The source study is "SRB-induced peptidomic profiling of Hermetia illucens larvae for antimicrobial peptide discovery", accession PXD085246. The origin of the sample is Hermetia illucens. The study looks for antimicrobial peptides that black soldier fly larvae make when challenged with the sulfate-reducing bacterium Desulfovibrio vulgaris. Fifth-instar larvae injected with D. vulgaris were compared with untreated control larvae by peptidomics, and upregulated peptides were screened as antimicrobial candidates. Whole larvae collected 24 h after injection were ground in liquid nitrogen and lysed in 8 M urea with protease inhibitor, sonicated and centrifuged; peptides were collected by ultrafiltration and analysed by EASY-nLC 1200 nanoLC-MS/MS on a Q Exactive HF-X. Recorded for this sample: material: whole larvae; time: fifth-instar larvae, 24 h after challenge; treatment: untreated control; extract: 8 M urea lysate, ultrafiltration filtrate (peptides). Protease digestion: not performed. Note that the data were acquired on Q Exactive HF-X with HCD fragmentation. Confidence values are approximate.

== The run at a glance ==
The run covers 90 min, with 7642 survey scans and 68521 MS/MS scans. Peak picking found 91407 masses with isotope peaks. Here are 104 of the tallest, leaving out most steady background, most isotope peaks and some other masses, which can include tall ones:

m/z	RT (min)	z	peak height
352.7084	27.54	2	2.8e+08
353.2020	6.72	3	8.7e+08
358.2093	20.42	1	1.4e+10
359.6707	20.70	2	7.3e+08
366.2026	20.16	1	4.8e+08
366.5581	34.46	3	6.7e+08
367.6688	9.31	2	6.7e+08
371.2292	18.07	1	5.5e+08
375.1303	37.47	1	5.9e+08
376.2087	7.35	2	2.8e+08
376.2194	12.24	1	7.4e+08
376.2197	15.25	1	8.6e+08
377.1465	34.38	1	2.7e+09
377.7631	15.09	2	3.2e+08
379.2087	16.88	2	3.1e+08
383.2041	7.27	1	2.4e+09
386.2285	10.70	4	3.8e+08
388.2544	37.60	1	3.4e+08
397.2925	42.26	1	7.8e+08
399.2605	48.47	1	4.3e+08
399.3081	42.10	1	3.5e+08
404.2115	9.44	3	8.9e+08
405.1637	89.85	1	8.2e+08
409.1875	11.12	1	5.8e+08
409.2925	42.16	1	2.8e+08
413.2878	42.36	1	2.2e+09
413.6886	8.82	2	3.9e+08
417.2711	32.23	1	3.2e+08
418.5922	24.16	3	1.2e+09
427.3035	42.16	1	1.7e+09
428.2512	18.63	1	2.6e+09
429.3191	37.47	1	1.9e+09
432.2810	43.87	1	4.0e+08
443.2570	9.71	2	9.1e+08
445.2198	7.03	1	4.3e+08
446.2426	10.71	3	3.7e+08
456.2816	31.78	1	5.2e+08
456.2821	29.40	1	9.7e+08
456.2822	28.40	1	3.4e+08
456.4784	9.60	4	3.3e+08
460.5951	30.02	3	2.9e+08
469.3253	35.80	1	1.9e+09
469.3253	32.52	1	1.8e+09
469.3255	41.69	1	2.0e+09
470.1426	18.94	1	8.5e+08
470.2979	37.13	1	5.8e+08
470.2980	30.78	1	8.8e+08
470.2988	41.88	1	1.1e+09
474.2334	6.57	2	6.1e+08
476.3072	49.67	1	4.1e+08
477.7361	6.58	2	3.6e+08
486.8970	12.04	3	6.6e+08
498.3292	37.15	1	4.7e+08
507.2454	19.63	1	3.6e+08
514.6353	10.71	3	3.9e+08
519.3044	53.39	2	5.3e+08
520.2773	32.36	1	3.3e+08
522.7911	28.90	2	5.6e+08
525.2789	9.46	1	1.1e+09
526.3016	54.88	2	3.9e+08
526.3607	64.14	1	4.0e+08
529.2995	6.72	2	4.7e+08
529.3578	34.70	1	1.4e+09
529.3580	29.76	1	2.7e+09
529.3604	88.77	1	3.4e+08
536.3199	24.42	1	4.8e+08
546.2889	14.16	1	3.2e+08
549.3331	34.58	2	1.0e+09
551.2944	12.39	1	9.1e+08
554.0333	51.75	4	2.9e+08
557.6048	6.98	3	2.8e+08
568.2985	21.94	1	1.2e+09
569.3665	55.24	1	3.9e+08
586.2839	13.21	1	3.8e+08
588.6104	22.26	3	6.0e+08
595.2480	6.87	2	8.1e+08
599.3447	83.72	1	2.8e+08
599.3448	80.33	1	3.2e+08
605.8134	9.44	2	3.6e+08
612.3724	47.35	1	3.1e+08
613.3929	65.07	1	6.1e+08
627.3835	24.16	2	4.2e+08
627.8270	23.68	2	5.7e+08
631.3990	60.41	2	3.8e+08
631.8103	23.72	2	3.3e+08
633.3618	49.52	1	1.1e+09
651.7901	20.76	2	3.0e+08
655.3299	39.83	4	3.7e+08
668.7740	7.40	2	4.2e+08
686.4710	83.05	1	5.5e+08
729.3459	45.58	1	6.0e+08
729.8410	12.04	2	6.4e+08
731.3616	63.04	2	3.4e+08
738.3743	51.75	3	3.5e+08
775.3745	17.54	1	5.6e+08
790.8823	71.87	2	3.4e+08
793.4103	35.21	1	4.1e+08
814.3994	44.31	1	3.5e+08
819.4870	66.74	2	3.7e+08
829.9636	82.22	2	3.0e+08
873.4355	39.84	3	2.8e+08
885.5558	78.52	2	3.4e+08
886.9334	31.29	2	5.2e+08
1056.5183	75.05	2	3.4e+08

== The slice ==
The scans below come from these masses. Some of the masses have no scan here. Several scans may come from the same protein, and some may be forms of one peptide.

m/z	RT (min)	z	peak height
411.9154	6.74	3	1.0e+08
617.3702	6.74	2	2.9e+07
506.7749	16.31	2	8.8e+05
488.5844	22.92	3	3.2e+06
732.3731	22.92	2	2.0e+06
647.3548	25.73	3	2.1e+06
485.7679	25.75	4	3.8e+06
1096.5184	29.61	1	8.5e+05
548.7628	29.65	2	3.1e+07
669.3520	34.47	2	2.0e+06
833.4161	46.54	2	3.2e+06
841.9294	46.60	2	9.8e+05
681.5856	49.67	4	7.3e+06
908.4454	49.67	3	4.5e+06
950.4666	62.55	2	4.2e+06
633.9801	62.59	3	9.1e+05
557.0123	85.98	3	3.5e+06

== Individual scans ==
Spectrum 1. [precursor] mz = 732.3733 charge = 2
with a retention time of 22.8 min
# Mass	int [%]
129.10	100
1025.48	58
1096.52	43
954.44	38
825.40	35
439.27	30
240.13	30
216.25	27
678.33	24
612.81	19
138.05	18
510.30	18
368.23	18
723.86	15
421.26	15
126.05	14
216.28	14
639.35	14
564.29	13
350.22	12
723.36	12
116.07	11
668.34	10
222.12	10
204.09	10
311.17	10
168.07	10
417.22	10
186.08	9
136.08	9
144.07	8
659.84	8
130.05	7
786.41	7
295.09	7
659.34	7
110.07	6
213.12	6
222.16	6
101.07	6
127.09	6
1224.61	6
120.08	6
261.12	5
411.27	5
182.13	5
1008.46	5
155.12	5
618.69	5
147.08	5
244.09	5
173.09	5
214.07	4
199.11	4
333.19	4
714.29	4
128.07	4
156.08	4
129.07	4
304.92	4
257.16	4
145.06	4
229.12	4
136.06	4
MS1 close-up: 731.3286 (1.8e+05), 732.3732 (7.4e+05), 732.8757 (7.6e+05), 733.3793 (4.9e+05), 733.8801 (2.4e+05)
Annotated peaks: 101.07 Imm-Q; 120.08 Imm-F; 129.07 y1-H2O; 130.05 y1-NH3; 147.08 y1; 222.12 b2-H2O; 240.13 b2; 244.09 y2-NH3; 261.12 y2; 311.17 b6-H2O^2+; 350.22 b3-H2O; 368.23 b3; 411.27 a4; 417.22 y3; 421.26 b4-H2O; 439.27 b4; 510.30 b5; 564.29 y4; 612.81 y10^2+; 639.35 b6; 659.34 b11^2+; 659.84 b11^2+ iso1; 668.34 y11-NH3^2+; 678.33 y5; 723.36 precursor-H2O^2+; 723.86 precursor-NH3^2+; 786.41 b7; 825.40 y6; 954.44 y7; 1008.46 y8-NH3; 1025.48 y8; 1096.52 y9; 1224.61 y10
Possible sequences:
  [Gln->pyro-Glu]-QKKAAEFNFRNQ [0.99]
Source protein: Troponin I (HERILL_LOCUS13438, A0A7R8V3H8)

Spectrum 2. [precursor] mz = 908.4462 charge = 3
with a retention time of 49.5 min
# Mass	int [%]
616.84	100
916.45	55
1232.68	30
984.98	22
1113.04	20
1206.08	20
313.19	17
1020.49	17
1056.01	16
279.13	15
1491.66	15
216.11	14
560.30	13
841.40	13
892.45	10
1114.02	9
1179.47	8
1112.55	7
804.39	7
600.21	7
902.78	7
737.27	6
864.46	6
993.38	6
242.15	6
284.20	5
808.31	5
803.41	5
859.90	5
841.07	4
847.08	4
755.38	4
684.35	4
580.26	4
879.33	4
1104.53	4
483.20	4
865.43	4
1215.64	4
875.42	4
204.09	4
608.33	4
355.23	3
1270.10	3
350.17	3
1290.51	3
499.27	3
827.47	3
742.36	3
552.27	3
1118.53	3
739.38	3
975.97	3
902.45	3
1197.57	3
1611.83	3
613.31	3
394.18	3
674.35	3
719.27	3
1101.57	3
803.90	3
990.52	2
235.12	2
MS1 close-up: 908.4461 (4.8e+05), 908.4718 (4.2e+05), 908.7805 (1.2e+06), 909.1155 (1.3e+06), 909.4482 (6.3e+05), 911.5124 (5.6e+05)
Annotated peaks: 235.12 internal-HP; 242.15 internal-LQ; 313.19 b3; 394.18 internal-NAAH; 499.27 b4; 600.21 internal-PEEED; 608.33 y10-NH3^2+; 613.31 b5; 616.84 y10^2+; 674.35 y11^2+; 684.35 b6; 755.38 b7; 803.41 y13^2+; 804.39 y20^3+; 827.47 y7-NH3; 875.42 b8-NH3; 892.45 b8; 902.45 precursor-H2O^3+; 902.78 precursor-NH3^3+; 916.45 y15^2+; 975.97 y16-H2O^2+; 984.98 y16^2+; 1020.49 y17^2+; 1056.01 y18^2+; 1104.53 y19-NH3^2+; 1113.04 y19^2+; 1118.53 b10; 1197.57 y20-NH3^2+; 1206.08 y20^2+; 1215.64 y10-NH3; 1232.68 y10; 1270.10 y21^2+; 1491.66 b13
Possible sequences:
  ALQWNAAHPEEEDPQYEIASRRL [0.90]
Source protein: Pupal cuticle protein Edg-78E (HERILL_LOCUS13172, A0A7R8V1W8)

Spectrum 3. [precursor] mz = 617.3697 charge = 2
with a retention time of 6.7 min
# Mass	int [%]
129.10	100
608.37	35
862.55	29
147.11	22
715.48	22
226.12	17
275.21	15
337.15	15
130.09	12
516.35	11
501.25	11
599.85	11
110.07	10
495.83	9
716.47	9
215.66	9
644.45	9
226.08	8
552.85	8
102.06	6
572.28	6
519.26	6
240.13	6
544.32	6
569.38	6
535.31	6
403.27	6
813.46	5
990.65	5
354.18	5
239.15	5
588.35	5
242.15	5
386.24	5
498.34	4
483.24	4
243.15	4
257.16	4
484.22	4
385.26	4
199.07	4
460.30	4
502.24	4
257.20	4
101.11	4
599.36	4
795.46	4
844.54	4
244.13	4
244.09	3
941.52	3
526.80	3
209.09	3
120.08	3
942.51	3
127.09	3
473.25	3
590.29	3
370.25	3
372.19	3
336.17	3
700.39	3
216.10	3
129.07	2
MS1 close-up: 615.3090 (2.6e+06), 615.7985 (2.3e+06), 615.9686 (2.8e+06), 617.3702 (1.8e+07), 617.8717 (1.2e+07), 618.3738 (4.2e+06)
Annotated peaks: 101.11 Imm-K; 102.06 a1; 120.08 Imm-F; 129.10 y1-H2O; 130.09 y1-NH3; 147.11 y1; 216.10 a2; 226.08 b2-H2O; 242.15 internal-LQ; 243.15 internal-NK; 244.09 b2; 257.20 y2-H2O; 275.21 y2; 354.18 b3-H2O; 370.25 internal-KLQ; 385.26 y3-H2O; 386.24 y3-NH3; 403.27 y3; 460.30 internal-FAKL; 495.83 y8^2+; 498.34 y4-H2O; 501.25 b4-H2O; 516.35 y4; 519.26 b4; 535.31 b9-H2O^2+; 552.85 y9^2+; 572.28 b5-H2O; 590.29 b5; 608.37 precursor-H2O^2+; 644.45 y5; 715.48 y6; 813.46 b7-H2O; 862.55 y7; 941.52 b8-H2O; 942.51 b8-NH3; 990.65 y8
Possible sequences:
  ENKFAKLQKK [0.99]
Source protein: Troponin I (HERILL_LOCUS13438, A0A7R8V3H8)

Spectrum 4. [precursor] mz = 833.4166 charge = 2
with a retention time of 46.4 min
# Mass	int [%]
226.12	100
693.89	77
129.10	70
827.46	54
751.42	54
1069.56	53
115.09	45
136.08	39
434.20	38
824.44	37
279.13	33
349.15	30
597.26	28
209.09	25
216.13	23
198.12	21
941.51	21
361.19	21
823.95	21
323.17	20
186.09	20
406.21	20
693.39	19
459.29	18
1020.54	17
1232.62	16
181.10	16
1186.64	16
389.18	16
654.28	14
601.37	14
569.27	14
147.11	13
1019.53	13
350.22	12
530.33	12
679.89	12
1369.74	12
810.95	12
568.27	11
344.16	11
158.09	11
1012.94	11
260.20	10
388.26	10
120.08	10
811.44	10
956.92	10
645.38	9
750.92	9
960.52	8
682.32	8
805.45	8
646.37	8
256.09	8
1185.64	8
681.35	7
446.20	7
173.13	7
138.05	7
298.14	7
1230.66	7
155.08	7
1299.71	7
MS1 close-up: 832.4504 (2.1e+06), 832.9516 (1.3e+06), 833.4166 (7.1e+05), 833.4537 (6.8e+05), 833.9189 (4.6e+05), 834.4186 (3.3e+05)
Annotated peaks: 129.10 y1-H2O; 136.08 Imm-Y; 147.11 y1; 181.10 a2; 209.09 b2; 260.20 y2; 298.14 internal-PEA; 323.17 internal-PPQ; 349.15 internal-QYG; 388.26 y3; 389.18 internal-PQY; 406.21 a4; 434.20 b4; 446.20 internal-PQYG; 459.29 y4; 530.33 y5; 568.27 internal-PEAAAQ; 569.27 a5; 597.26 b5; 601.37 y6; 827.46 y8; 941.51 y9; 1069.56 y11; 1232.62 y12
Possible sequences:
  [Gln->pyro-Glu]-QPPQYGANPEAAAQIK [0.99]
Source protein: Pupal cuticle protein Edg-78E (HERILL_LOCUS13172, A0A7R8V1W8)

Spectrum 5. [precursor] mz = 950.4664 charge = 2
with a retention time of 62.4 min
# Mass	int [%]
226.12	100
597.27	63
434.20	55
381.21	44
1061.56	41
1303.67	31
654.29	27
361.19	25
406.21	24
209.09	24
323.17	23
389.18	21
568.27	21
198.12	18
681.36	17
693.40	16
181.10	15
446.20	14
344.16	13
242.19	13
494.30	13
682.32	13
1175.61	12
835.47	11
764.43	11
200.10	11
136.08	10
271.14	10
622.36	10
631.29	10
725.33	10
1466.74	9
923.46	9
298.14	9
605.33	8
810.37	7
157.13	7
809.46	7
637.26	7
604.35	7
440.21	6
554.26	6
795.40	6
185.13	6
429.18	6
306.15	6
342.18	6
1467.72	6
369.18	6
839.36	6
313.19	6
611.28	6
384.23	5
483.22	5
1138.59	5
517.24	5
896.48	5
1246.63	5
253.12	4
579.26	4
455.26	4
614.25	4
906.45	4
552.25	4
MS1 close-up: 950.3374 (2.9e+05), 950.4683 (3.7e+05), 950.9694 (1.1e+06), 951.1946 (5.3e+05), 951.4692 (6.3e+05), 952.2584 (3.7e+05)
Relative to scan 4, the neutral mass is about 234.10 Da heavier. Recurring here: scan 4's b2, b4 and b5. Shifted by that mass: scan 4's y1 to 381.21 (y3 here), y2 to 494.30 (y4 here), y3 to 622.36 (y5 here), y4 to 693.40 (y6 here), y5 to 764.43 (y7 here).
Annotated peaks: 136.08 Imm-Y; 181.10 a2; 198.12 internal-PQ-CO; 200.10 internal-AQ; 209.09 b2; 226.12 internal-PQ; 242.19 internal-IK; 253.12 y2; 271.14 internal-AAQ; 298.14 internal-PEA; 306.15 b3; 313.19 internal-AQI; 323.17 internal-PPQ; 342.18 internal-AAAQ; 369.18 internal-PEAA; 381.21 y3; 384.23 internal-AAQI; 389.18 internal-PQY; 406.21 a4; 434.20 b4; 446.20 internal-PQYG; 494.30 y4; 517.24 internal-PQYGA; 568.27 internal-PEAAAQ; 579.26 b5-H2O; 597.27 b5; 604.35 y5-H2O; 605.33 y5-NH3; 622.36 y5; 631.29 internal-PQYGAN; 637.26 b6-NH3; 654.29 b6; 693.40 y6; 725.33 b7; 764.43 y7; 835.47 y8; 839.36 b8; 1061.56 y10; 1175.61 y11; 1303.67 y13; 1466.74 y14
Possible sequences:
  [Gln->pyro-Glu]-QPPQYGANPEAAAQIKSF [0.99]
Source protein: Pupal cuticle protein Edg-78E (HERILL_LOCUS13172, A0A7R8V1W8)

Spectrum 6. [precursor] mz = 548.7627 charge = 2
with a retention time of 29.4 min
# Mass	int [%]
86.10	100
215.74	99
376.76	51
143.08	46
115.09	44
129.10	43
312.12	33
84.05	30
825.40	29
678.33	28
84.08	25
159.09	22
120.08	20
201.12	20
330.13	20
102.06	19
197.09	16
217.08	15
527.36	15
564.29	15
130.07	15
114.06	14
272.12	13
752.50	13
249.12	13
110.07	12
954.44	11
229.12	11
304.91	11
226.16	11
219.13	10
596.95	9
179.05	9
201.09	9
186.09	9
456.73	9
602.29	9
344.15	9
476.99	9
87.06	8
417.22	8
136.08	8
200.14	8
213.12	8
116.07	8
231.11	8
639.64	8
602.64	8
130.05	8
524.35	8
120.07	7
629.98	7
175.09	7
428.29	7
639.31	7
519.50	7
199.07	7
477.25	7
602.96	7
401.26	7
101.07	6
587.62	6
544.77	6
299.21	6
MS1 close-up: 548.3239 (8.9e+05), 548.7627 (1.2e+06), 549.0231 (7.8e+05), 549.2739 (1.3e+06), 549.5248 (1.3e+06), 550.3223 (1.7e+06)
Compared with scan 1, this peptide measures about 367.22 Da lighter. Recurring here: scan 1's y3, y4, y5, y6 and y7. Moved by the same mass: scan 1's b5 to 143.08 (b2 here), b6 to 272.12 (b3 here).
Annotated peaks: 84.05 Imm-E-H2O; 87.06 Imm-N; 101.07 Imm-Q; 102.06 Imm-E; 115.09 a2; 120.08 Imm-F; 130.05 y1-NH3; 143.08 b2; 272.12 b3; 417.22 y3; 564.29 y4; 678.33 y5; 825.40 y6; 954.44 y7
Possible sequences:
  AAEFNFRNQ [0.99]
Source protein: Troponin I (HERILL_LOCUS13438, A0A7R8V3H8)

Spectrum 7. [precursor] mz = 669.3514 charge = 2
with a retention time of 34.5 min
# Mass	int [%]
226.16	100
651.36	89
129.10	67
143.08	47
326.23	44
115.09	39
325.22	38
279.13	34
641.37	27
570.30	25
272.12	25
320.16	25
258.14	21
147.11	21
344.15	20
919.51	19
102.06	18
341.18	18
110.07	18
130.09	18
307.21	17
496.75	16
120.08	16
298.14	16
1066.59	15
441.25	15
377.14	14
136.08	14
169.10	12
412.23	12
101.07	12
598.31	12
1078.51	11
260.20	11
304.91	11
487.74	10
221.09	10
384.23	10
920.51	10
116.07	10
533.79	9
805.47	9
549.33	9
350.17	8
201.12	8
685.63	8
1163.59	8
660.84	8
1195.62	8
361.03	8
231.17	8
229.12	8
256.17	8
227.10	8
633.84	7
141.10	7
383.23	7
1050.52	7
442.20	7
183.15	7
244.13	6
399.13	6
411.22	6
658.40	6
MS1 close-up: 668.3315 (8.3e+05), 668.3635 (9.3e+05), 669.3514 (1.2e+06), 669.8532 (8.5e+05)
Relative to scan 6, this peptide measures about 241.18 Da heavier. Shared peaks include that scan's b2 and b3. Moved by the same mass: scan 6's y3 to 658.40 (y5 here), y4 to 805.47 (y6 here), y5 to 919.51 (y7 here), y6 to 1066.59 (y8 here), y7 to 1195.62 (y9 here).
Annotated peaks: 101.07 Imm-Q; 102.06 Imm-E; 115.09 a2; 120.08 Imm-F; 129.10 y1-H2O; 130.09 y1-NH3; 143.08 b2; 147.11 y1; 244.13 a3; 260.20 y2; 272.12 b3; 533.79 y8^2+; 598.31 y9^2+; 633.84 y10^2+; 641.37 y5-NH3; 658.40 y5; 660.84 precursor-NH3^2+; 805.47 y6; 919.51 y7; 1066.59 y8; 1078.51 b9; 1195.62 y9
Possible sequences:
  AAEFNFRNQLK [0.99]
Source protein: Troponin I (HERILL_LOCUS13438, A0A7R8V3H8)

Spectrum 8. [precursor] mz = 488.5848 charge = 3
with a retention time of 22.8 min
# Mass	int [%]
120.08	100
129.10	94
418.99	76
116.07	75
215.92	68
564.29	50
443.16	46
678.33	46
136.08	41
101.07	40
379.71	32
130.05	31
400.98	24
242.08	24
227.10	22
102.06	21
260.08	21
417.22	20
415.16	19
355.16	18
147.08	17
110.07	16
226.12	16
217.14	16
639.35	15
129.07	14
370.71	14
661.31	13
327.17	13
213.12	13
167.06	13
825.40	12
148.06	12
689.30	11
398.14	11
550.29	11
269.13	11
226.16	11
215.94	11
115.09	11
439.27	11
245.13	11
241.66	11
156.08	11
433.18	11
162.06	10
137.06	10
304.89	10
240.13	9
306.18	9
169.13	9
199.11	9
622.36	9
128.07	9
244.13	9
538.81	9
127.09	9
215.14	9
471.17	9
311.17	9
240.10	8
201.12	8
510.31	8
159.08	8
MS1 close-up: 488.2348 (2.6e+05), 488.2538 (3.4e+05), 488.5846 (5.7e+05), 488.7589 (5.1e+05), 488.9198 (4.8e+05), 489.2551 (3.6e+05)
The same neutral mass as scan 1, at another charge and at about the same time. Recurring here: scan 1's b4, b5, b6, y1, y3, y4, y5 and y6.
Annotated peaks: 101.07 Imm-Q; 102.06 Imm-E; 120.08 Imm-F; 129.07 y1-H2O; 130.05 y1-NH3; 147.08 y1; 240.13 b2; 311.17 b6-H2O^2+; 417.22 y3; 439.27 b4; 510.31 b5; 564.29 y4; 639.35 b6; 661.31 y5-NH3; 678.33 y5; 825.40 y6
Possible sequences:
  [Gln->pyro-Glu]-QKKAAEFNFRNQ [0.99]
Source protein: Troponin I (HERILL_LOCUS13438, A0A7R8V3H8)

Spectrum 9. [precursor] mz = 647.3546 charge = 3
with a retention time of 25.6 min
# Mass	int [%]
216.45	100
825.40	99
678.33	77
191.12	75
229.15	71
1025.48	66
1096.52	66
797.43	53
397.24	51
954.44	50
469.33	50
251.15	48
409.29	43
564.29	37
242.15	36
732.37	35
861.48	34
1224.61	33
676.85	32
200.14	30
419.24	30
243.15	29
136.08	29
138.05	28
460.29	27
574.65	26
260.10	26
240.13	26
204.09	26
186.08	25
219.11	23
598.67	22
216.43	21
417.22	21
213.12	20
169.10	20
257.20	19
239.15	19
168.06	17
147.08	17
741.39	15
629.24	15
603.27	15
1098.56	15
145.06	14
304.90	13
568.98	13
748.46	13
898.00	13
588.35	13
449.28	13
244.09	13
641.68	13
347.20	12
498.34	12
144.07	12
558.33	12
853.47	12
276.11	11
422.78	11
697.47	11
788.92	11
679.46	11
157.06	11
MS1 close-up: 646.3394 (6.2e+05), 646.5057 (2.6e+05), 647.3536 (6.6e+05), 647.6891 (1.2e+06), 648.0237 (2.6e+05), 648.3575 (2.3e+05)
Against scan 6, the neutral mass is about 843.53 Da heavier. Shared peaks include that scan's y3, y4, y5, y6 and y7.
Annotated peaks: 147.08 y1; 191.12 a2; 200.14 internal-AK; 219.11 b2; 242.15 internal-LQ; 244.09 y2-NH3; 257.20 internal-KK; 347.20 b3; 417.22 y3; 422.78 b7^2+; 449.28 b8-H2O^2+; 460.29 b4; 558.33 b10^2+; 564.29 y4; 574.65 y14^3+; 588.35 b5; 641.68 precursor-NH3^3+; 676.85 y11^2+; 678.33 y5; 732.37 y12-NH3^2+; 788.92 y13-NH3^2+; 797.43 y13^2+; 825.40 y6; 861.48 y14^2+; 954.44 y7; 1025.48 y8; 1096.52 y9; 1224.61 y10
Possible sequences:
  FAKLQKKAAEFNFRNQ [0.99]
Source protein: Troponin I (HERILL_LOCUS13438, A0A7R8V3H8)

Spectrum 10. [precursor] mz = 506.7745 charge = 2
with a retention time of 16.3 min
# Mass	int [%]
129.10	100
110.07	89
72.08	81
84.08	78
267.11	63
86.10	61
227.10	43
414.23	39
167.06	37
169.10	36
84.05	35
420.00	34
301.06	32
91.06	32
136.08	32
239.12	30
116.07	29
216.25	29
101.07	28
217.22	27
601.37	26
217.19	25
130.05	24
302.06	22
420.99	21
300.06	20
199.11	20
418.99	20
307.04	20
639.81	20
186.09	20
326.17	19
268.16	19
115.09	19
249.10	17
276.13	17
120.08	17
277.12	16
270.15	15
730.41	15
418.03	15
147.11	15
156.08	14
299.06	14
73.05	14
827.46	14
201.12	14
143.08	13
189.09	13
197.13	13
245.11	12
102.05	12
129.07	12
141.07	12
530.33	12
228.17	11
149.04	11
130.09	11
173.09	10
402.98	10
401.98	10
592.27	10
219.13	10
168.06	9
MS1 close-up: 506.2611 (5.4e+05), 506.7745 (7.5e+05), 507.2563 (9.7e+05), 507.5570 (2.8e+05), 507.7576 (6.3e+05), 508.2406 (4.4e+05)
Compared with scan 4, this peptide measures about 653.28 Da lighter. Recurring here: that scan's y1, y5, y6 and y8.
Annotated peaks: 84.05 Imm-E-H2O; 84.08 Imm-K-NH3; 86.10 Imm-L/I; 101.07 Imm-Q; 102.05 Imm-E; 129.10 y1-H2O; 130.09 y1-NH3; 147.11 y1; 186.09 b2; 414.23 y8^2+; 530.33 y5; 601.37 y6; 730.41 y7; 827.46 y8
Possible sequences:
  ANPEAAAQIK [0.90]
Source protein: Pupal cuticle protein Edg-78E (HERILL_LOCUS13172, A0A7R8V1W8)

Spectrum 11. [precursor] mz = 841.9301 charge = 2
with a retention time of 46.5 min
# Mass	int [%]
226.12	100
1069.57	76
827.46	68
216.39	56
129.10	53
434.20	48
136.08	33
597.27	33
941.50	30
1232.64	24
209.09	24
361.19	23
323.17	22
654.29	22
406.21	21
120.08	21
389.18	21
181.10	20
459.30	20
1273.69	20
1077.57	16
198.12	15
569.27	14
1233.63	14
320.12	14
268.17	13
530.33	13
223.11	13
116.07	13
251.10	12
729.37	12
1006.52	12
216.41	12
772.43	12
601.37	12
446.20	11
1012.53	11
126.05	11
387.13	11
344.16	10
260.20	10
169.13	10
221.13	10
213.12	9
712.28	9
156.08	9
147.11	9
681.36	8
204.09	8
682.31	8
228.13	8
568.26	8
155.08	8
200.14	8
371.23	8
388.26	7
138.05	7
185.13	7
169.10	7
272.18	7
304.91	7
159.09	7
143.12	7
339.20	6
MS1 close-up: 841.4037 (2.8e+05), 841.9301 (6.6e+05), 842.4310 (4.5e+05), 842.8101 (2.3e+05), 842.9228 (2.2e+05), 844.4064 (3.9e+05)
Compared with scan 4, this peptide measures about 17.03 Da heavier. Recurring here: scan 4's y3, y4, y5, y6, y8, y9, y11 and y12. Moved by the same mass: scan 4's b2 to 226.12.
Annotated peaks: 129.10 y1-H2O; 136.08 Imm-Y; 147.11 y1; 198.12 a2; 209.09 b2-NH3; 226.12 b2; 260.20 y2; 323.17 b3; 371.23 y3-NH3; 388.26 y3; 389.18 internal-PQY; 434.20 b4-NH3; 446.20 internal-PQYG; 459.30 y4; 530.33 y5; 597.27 b5-NH3; 601.37 y6; 654.29 b6-NH3; 729.37 y14^2+; 827.46 y8; 941.50 y9; 1012.53 y10; 1069.57 y11; 1232.64 y12
Possible sequences:
  QPPQYGANPEAAAQIK [0.99]
Source protein: Pupal cuticle protein Edg-78E (HERILL_LOCUS13172, A0A7R8V1W8)

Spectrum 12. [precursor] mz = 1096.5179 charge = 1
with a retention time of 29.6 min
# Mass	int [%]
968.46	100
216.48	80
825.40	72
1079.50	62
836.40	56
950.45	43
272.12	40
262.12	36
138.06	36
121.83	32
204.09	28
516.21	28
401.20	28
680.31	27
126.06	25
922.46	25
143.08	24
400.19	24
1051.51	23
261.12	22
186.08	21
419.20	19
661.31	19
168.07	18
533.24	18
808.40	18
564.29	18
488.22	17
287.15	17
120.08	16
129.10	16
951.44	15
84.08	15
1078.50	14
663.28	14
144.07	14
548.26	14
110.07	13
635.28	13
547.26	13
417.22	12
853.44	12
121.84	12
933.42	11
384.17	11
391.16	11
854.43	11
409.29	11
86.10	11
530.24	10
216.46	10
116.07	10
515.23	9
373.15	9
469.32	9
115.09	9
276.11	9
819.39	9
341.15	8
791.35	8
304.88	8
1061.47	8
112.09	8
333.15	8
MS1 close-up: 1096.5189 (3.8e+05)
Same neutral mass as scan 6, at another charge and at about the same time. Recurring here: that scan's b2, b3, y3, y4 and y6.
Annotated peaks: 112.09 Imm-R-NH3; 115.09 a2; 120.08 Imm-F; 143.08 b2; 261.12 y2; 262.12 internal-FN; 272.12 b3; 373.15 internal-EFN-H2O; 391.16 internal-EFN; 417.22 y3; 419.20 b4; 515.23 b5-H2O; 516.21 b5-NH3; 533.24 b5; 547.26 y4-NH3; 564.29 y4; 661.31 y5-NH3; 663.28 b6-NH3; 680.31 b6; 825.40 y6; 836.40 b7; 922.46 a8; 933.42 b8-NH3; 950.45 b8; 1078.50 precursor-H2O; 1079.50 precursor-NH3
Possible sequences:
  AAEFNFRNQ [0.99]
Source protein: Troponin I (HERILL_LOCUS13438, A0A7R8V3H8)

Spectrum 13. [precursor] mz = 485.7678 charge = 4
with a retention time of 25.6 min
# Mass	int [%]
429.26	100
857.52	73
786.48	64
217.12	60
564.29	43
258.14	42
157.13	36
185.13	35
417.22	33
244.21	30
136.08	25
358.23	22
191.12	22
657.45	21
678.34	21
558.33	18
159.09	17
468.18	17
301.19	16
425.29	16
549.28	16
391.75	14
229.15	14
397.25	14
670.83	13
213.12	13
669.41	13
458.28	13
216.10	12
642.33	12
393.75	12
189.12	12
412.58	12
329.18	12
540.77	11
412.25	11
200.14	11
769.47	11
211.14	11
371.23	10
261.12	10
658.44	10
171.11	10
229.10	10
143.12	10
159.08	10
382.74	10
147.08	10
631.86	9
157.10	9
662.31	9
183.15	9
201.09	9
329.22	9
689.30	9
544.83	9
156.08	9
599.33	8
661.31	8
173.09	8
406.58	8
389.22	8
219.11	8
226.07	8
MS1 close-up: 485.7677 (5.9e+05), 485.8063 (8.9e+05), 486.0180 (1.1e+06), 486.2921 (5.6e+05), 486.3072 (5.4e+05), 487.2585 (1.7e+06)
Same neutral mass as scan 9, at another charge and at about the same time. Shared peaks include scan 9's b2, b10^2+, y1, y3, y4 and y5.
Annotated peaks: 147.08 y1; 191.12 a2; 219.11 b2; 261.12 y2; 417.22 y3; 558.33 b10^2+; 564.29 y4; 631.86 b11^2+; 661.31 y5-NH3; 678.34 y5
Possible sequences:
  FAKLQKKAAEFNFRNQ [0.90]
Source protein: Troponin I (HERILL_LOCUS13438, A0A7R8V3H8)

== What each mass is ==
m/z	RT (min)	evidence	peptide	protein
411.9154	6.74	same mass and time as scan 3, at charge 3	ENKFAKLQKK	Troponin I (A0A7R8V3H8)
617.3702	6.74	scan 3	ENKFAKLQKK	Troponin I (A0A7R8V3H8)
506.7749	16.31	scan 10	ANPEAAAQIK	Pupal cuticle protein Edg-78E (A0A7R8V1W8)
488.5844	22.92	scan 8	[Gln->pyro-Glu]-QKKAAEFNFRNQ	Troponin I (A0A7R8V3H8)
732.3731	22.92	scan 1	[Gln->pyro-Glu]-QKKAAEFNFRNQ	Troponin I (A0A7R8V3H8)
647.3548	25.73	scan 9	FAKLQKKAAEFNFRNQ	Troponin I (A0A7R8V3H8)
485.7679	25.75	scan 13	FAKLQKKAAEFNFRNQ	Troponin I (A0A7R8V3H8)
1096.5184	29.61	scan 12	AAEFNFRNQ	Troponin I (A0A7R8V3H8)
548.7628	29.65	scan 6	AAEFNFRNQ	Troponin I (A0A7R8V3H8)
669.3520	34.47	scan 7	AAEFNFRNQLK	Troponin I (A0A7R8V3H8)
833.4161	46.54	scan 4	[Gln->pyro-Glu]-QPPQYGANPEAAAQIK	Pupal cuticle protein Edg-78E (A0A7R8V1W8)
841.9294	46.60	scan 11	QPPQYGANPEAAAQIK	Pupal cuticle protein Edg-78E (A0A7R8V1W8)
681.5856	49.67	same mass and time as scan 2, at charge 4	ALQWNAAHPEEEDPQYEIASRRL	Pupal cuticle protein Edg-78E (A0A7R8V1W8)
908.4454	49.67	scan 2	ALQWNAAHPEEEDPQYEIASRRL	Pupal cuticle protein Edg-78E (A0A7R8V1W8)
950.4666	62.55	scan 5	[Gln->pyro-Glu]-QPPQYGANPEAAAQIKSF	Pupal cuticle protein Edg-78E (A0A7R8V1W8)
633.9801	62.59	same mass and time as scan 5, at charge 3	[Gln->pyro-Glu]-QPPQYGANPEAAAQIKSF	Pupal cuticle protein Edg-78E (A0A7R8V1W8)
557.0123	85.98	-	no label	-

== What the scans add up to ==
- Scans 1, 3, 6, 7, 8, 9, 12 and 13: 5 peptides of Troponin I (HERILL_LOCUS13438, A0A7R8V3H8). These scans cover residues 156-176 of its 286 residues.
- Scans 2, 4, 5, 10 and 11: 4 peptides of Pupal cuticle protein Edg-78E (HERILL_LOCUS13172, A0A7R8V1W8). These scans cover residues 17-34 and 111-133 of its 133 residues.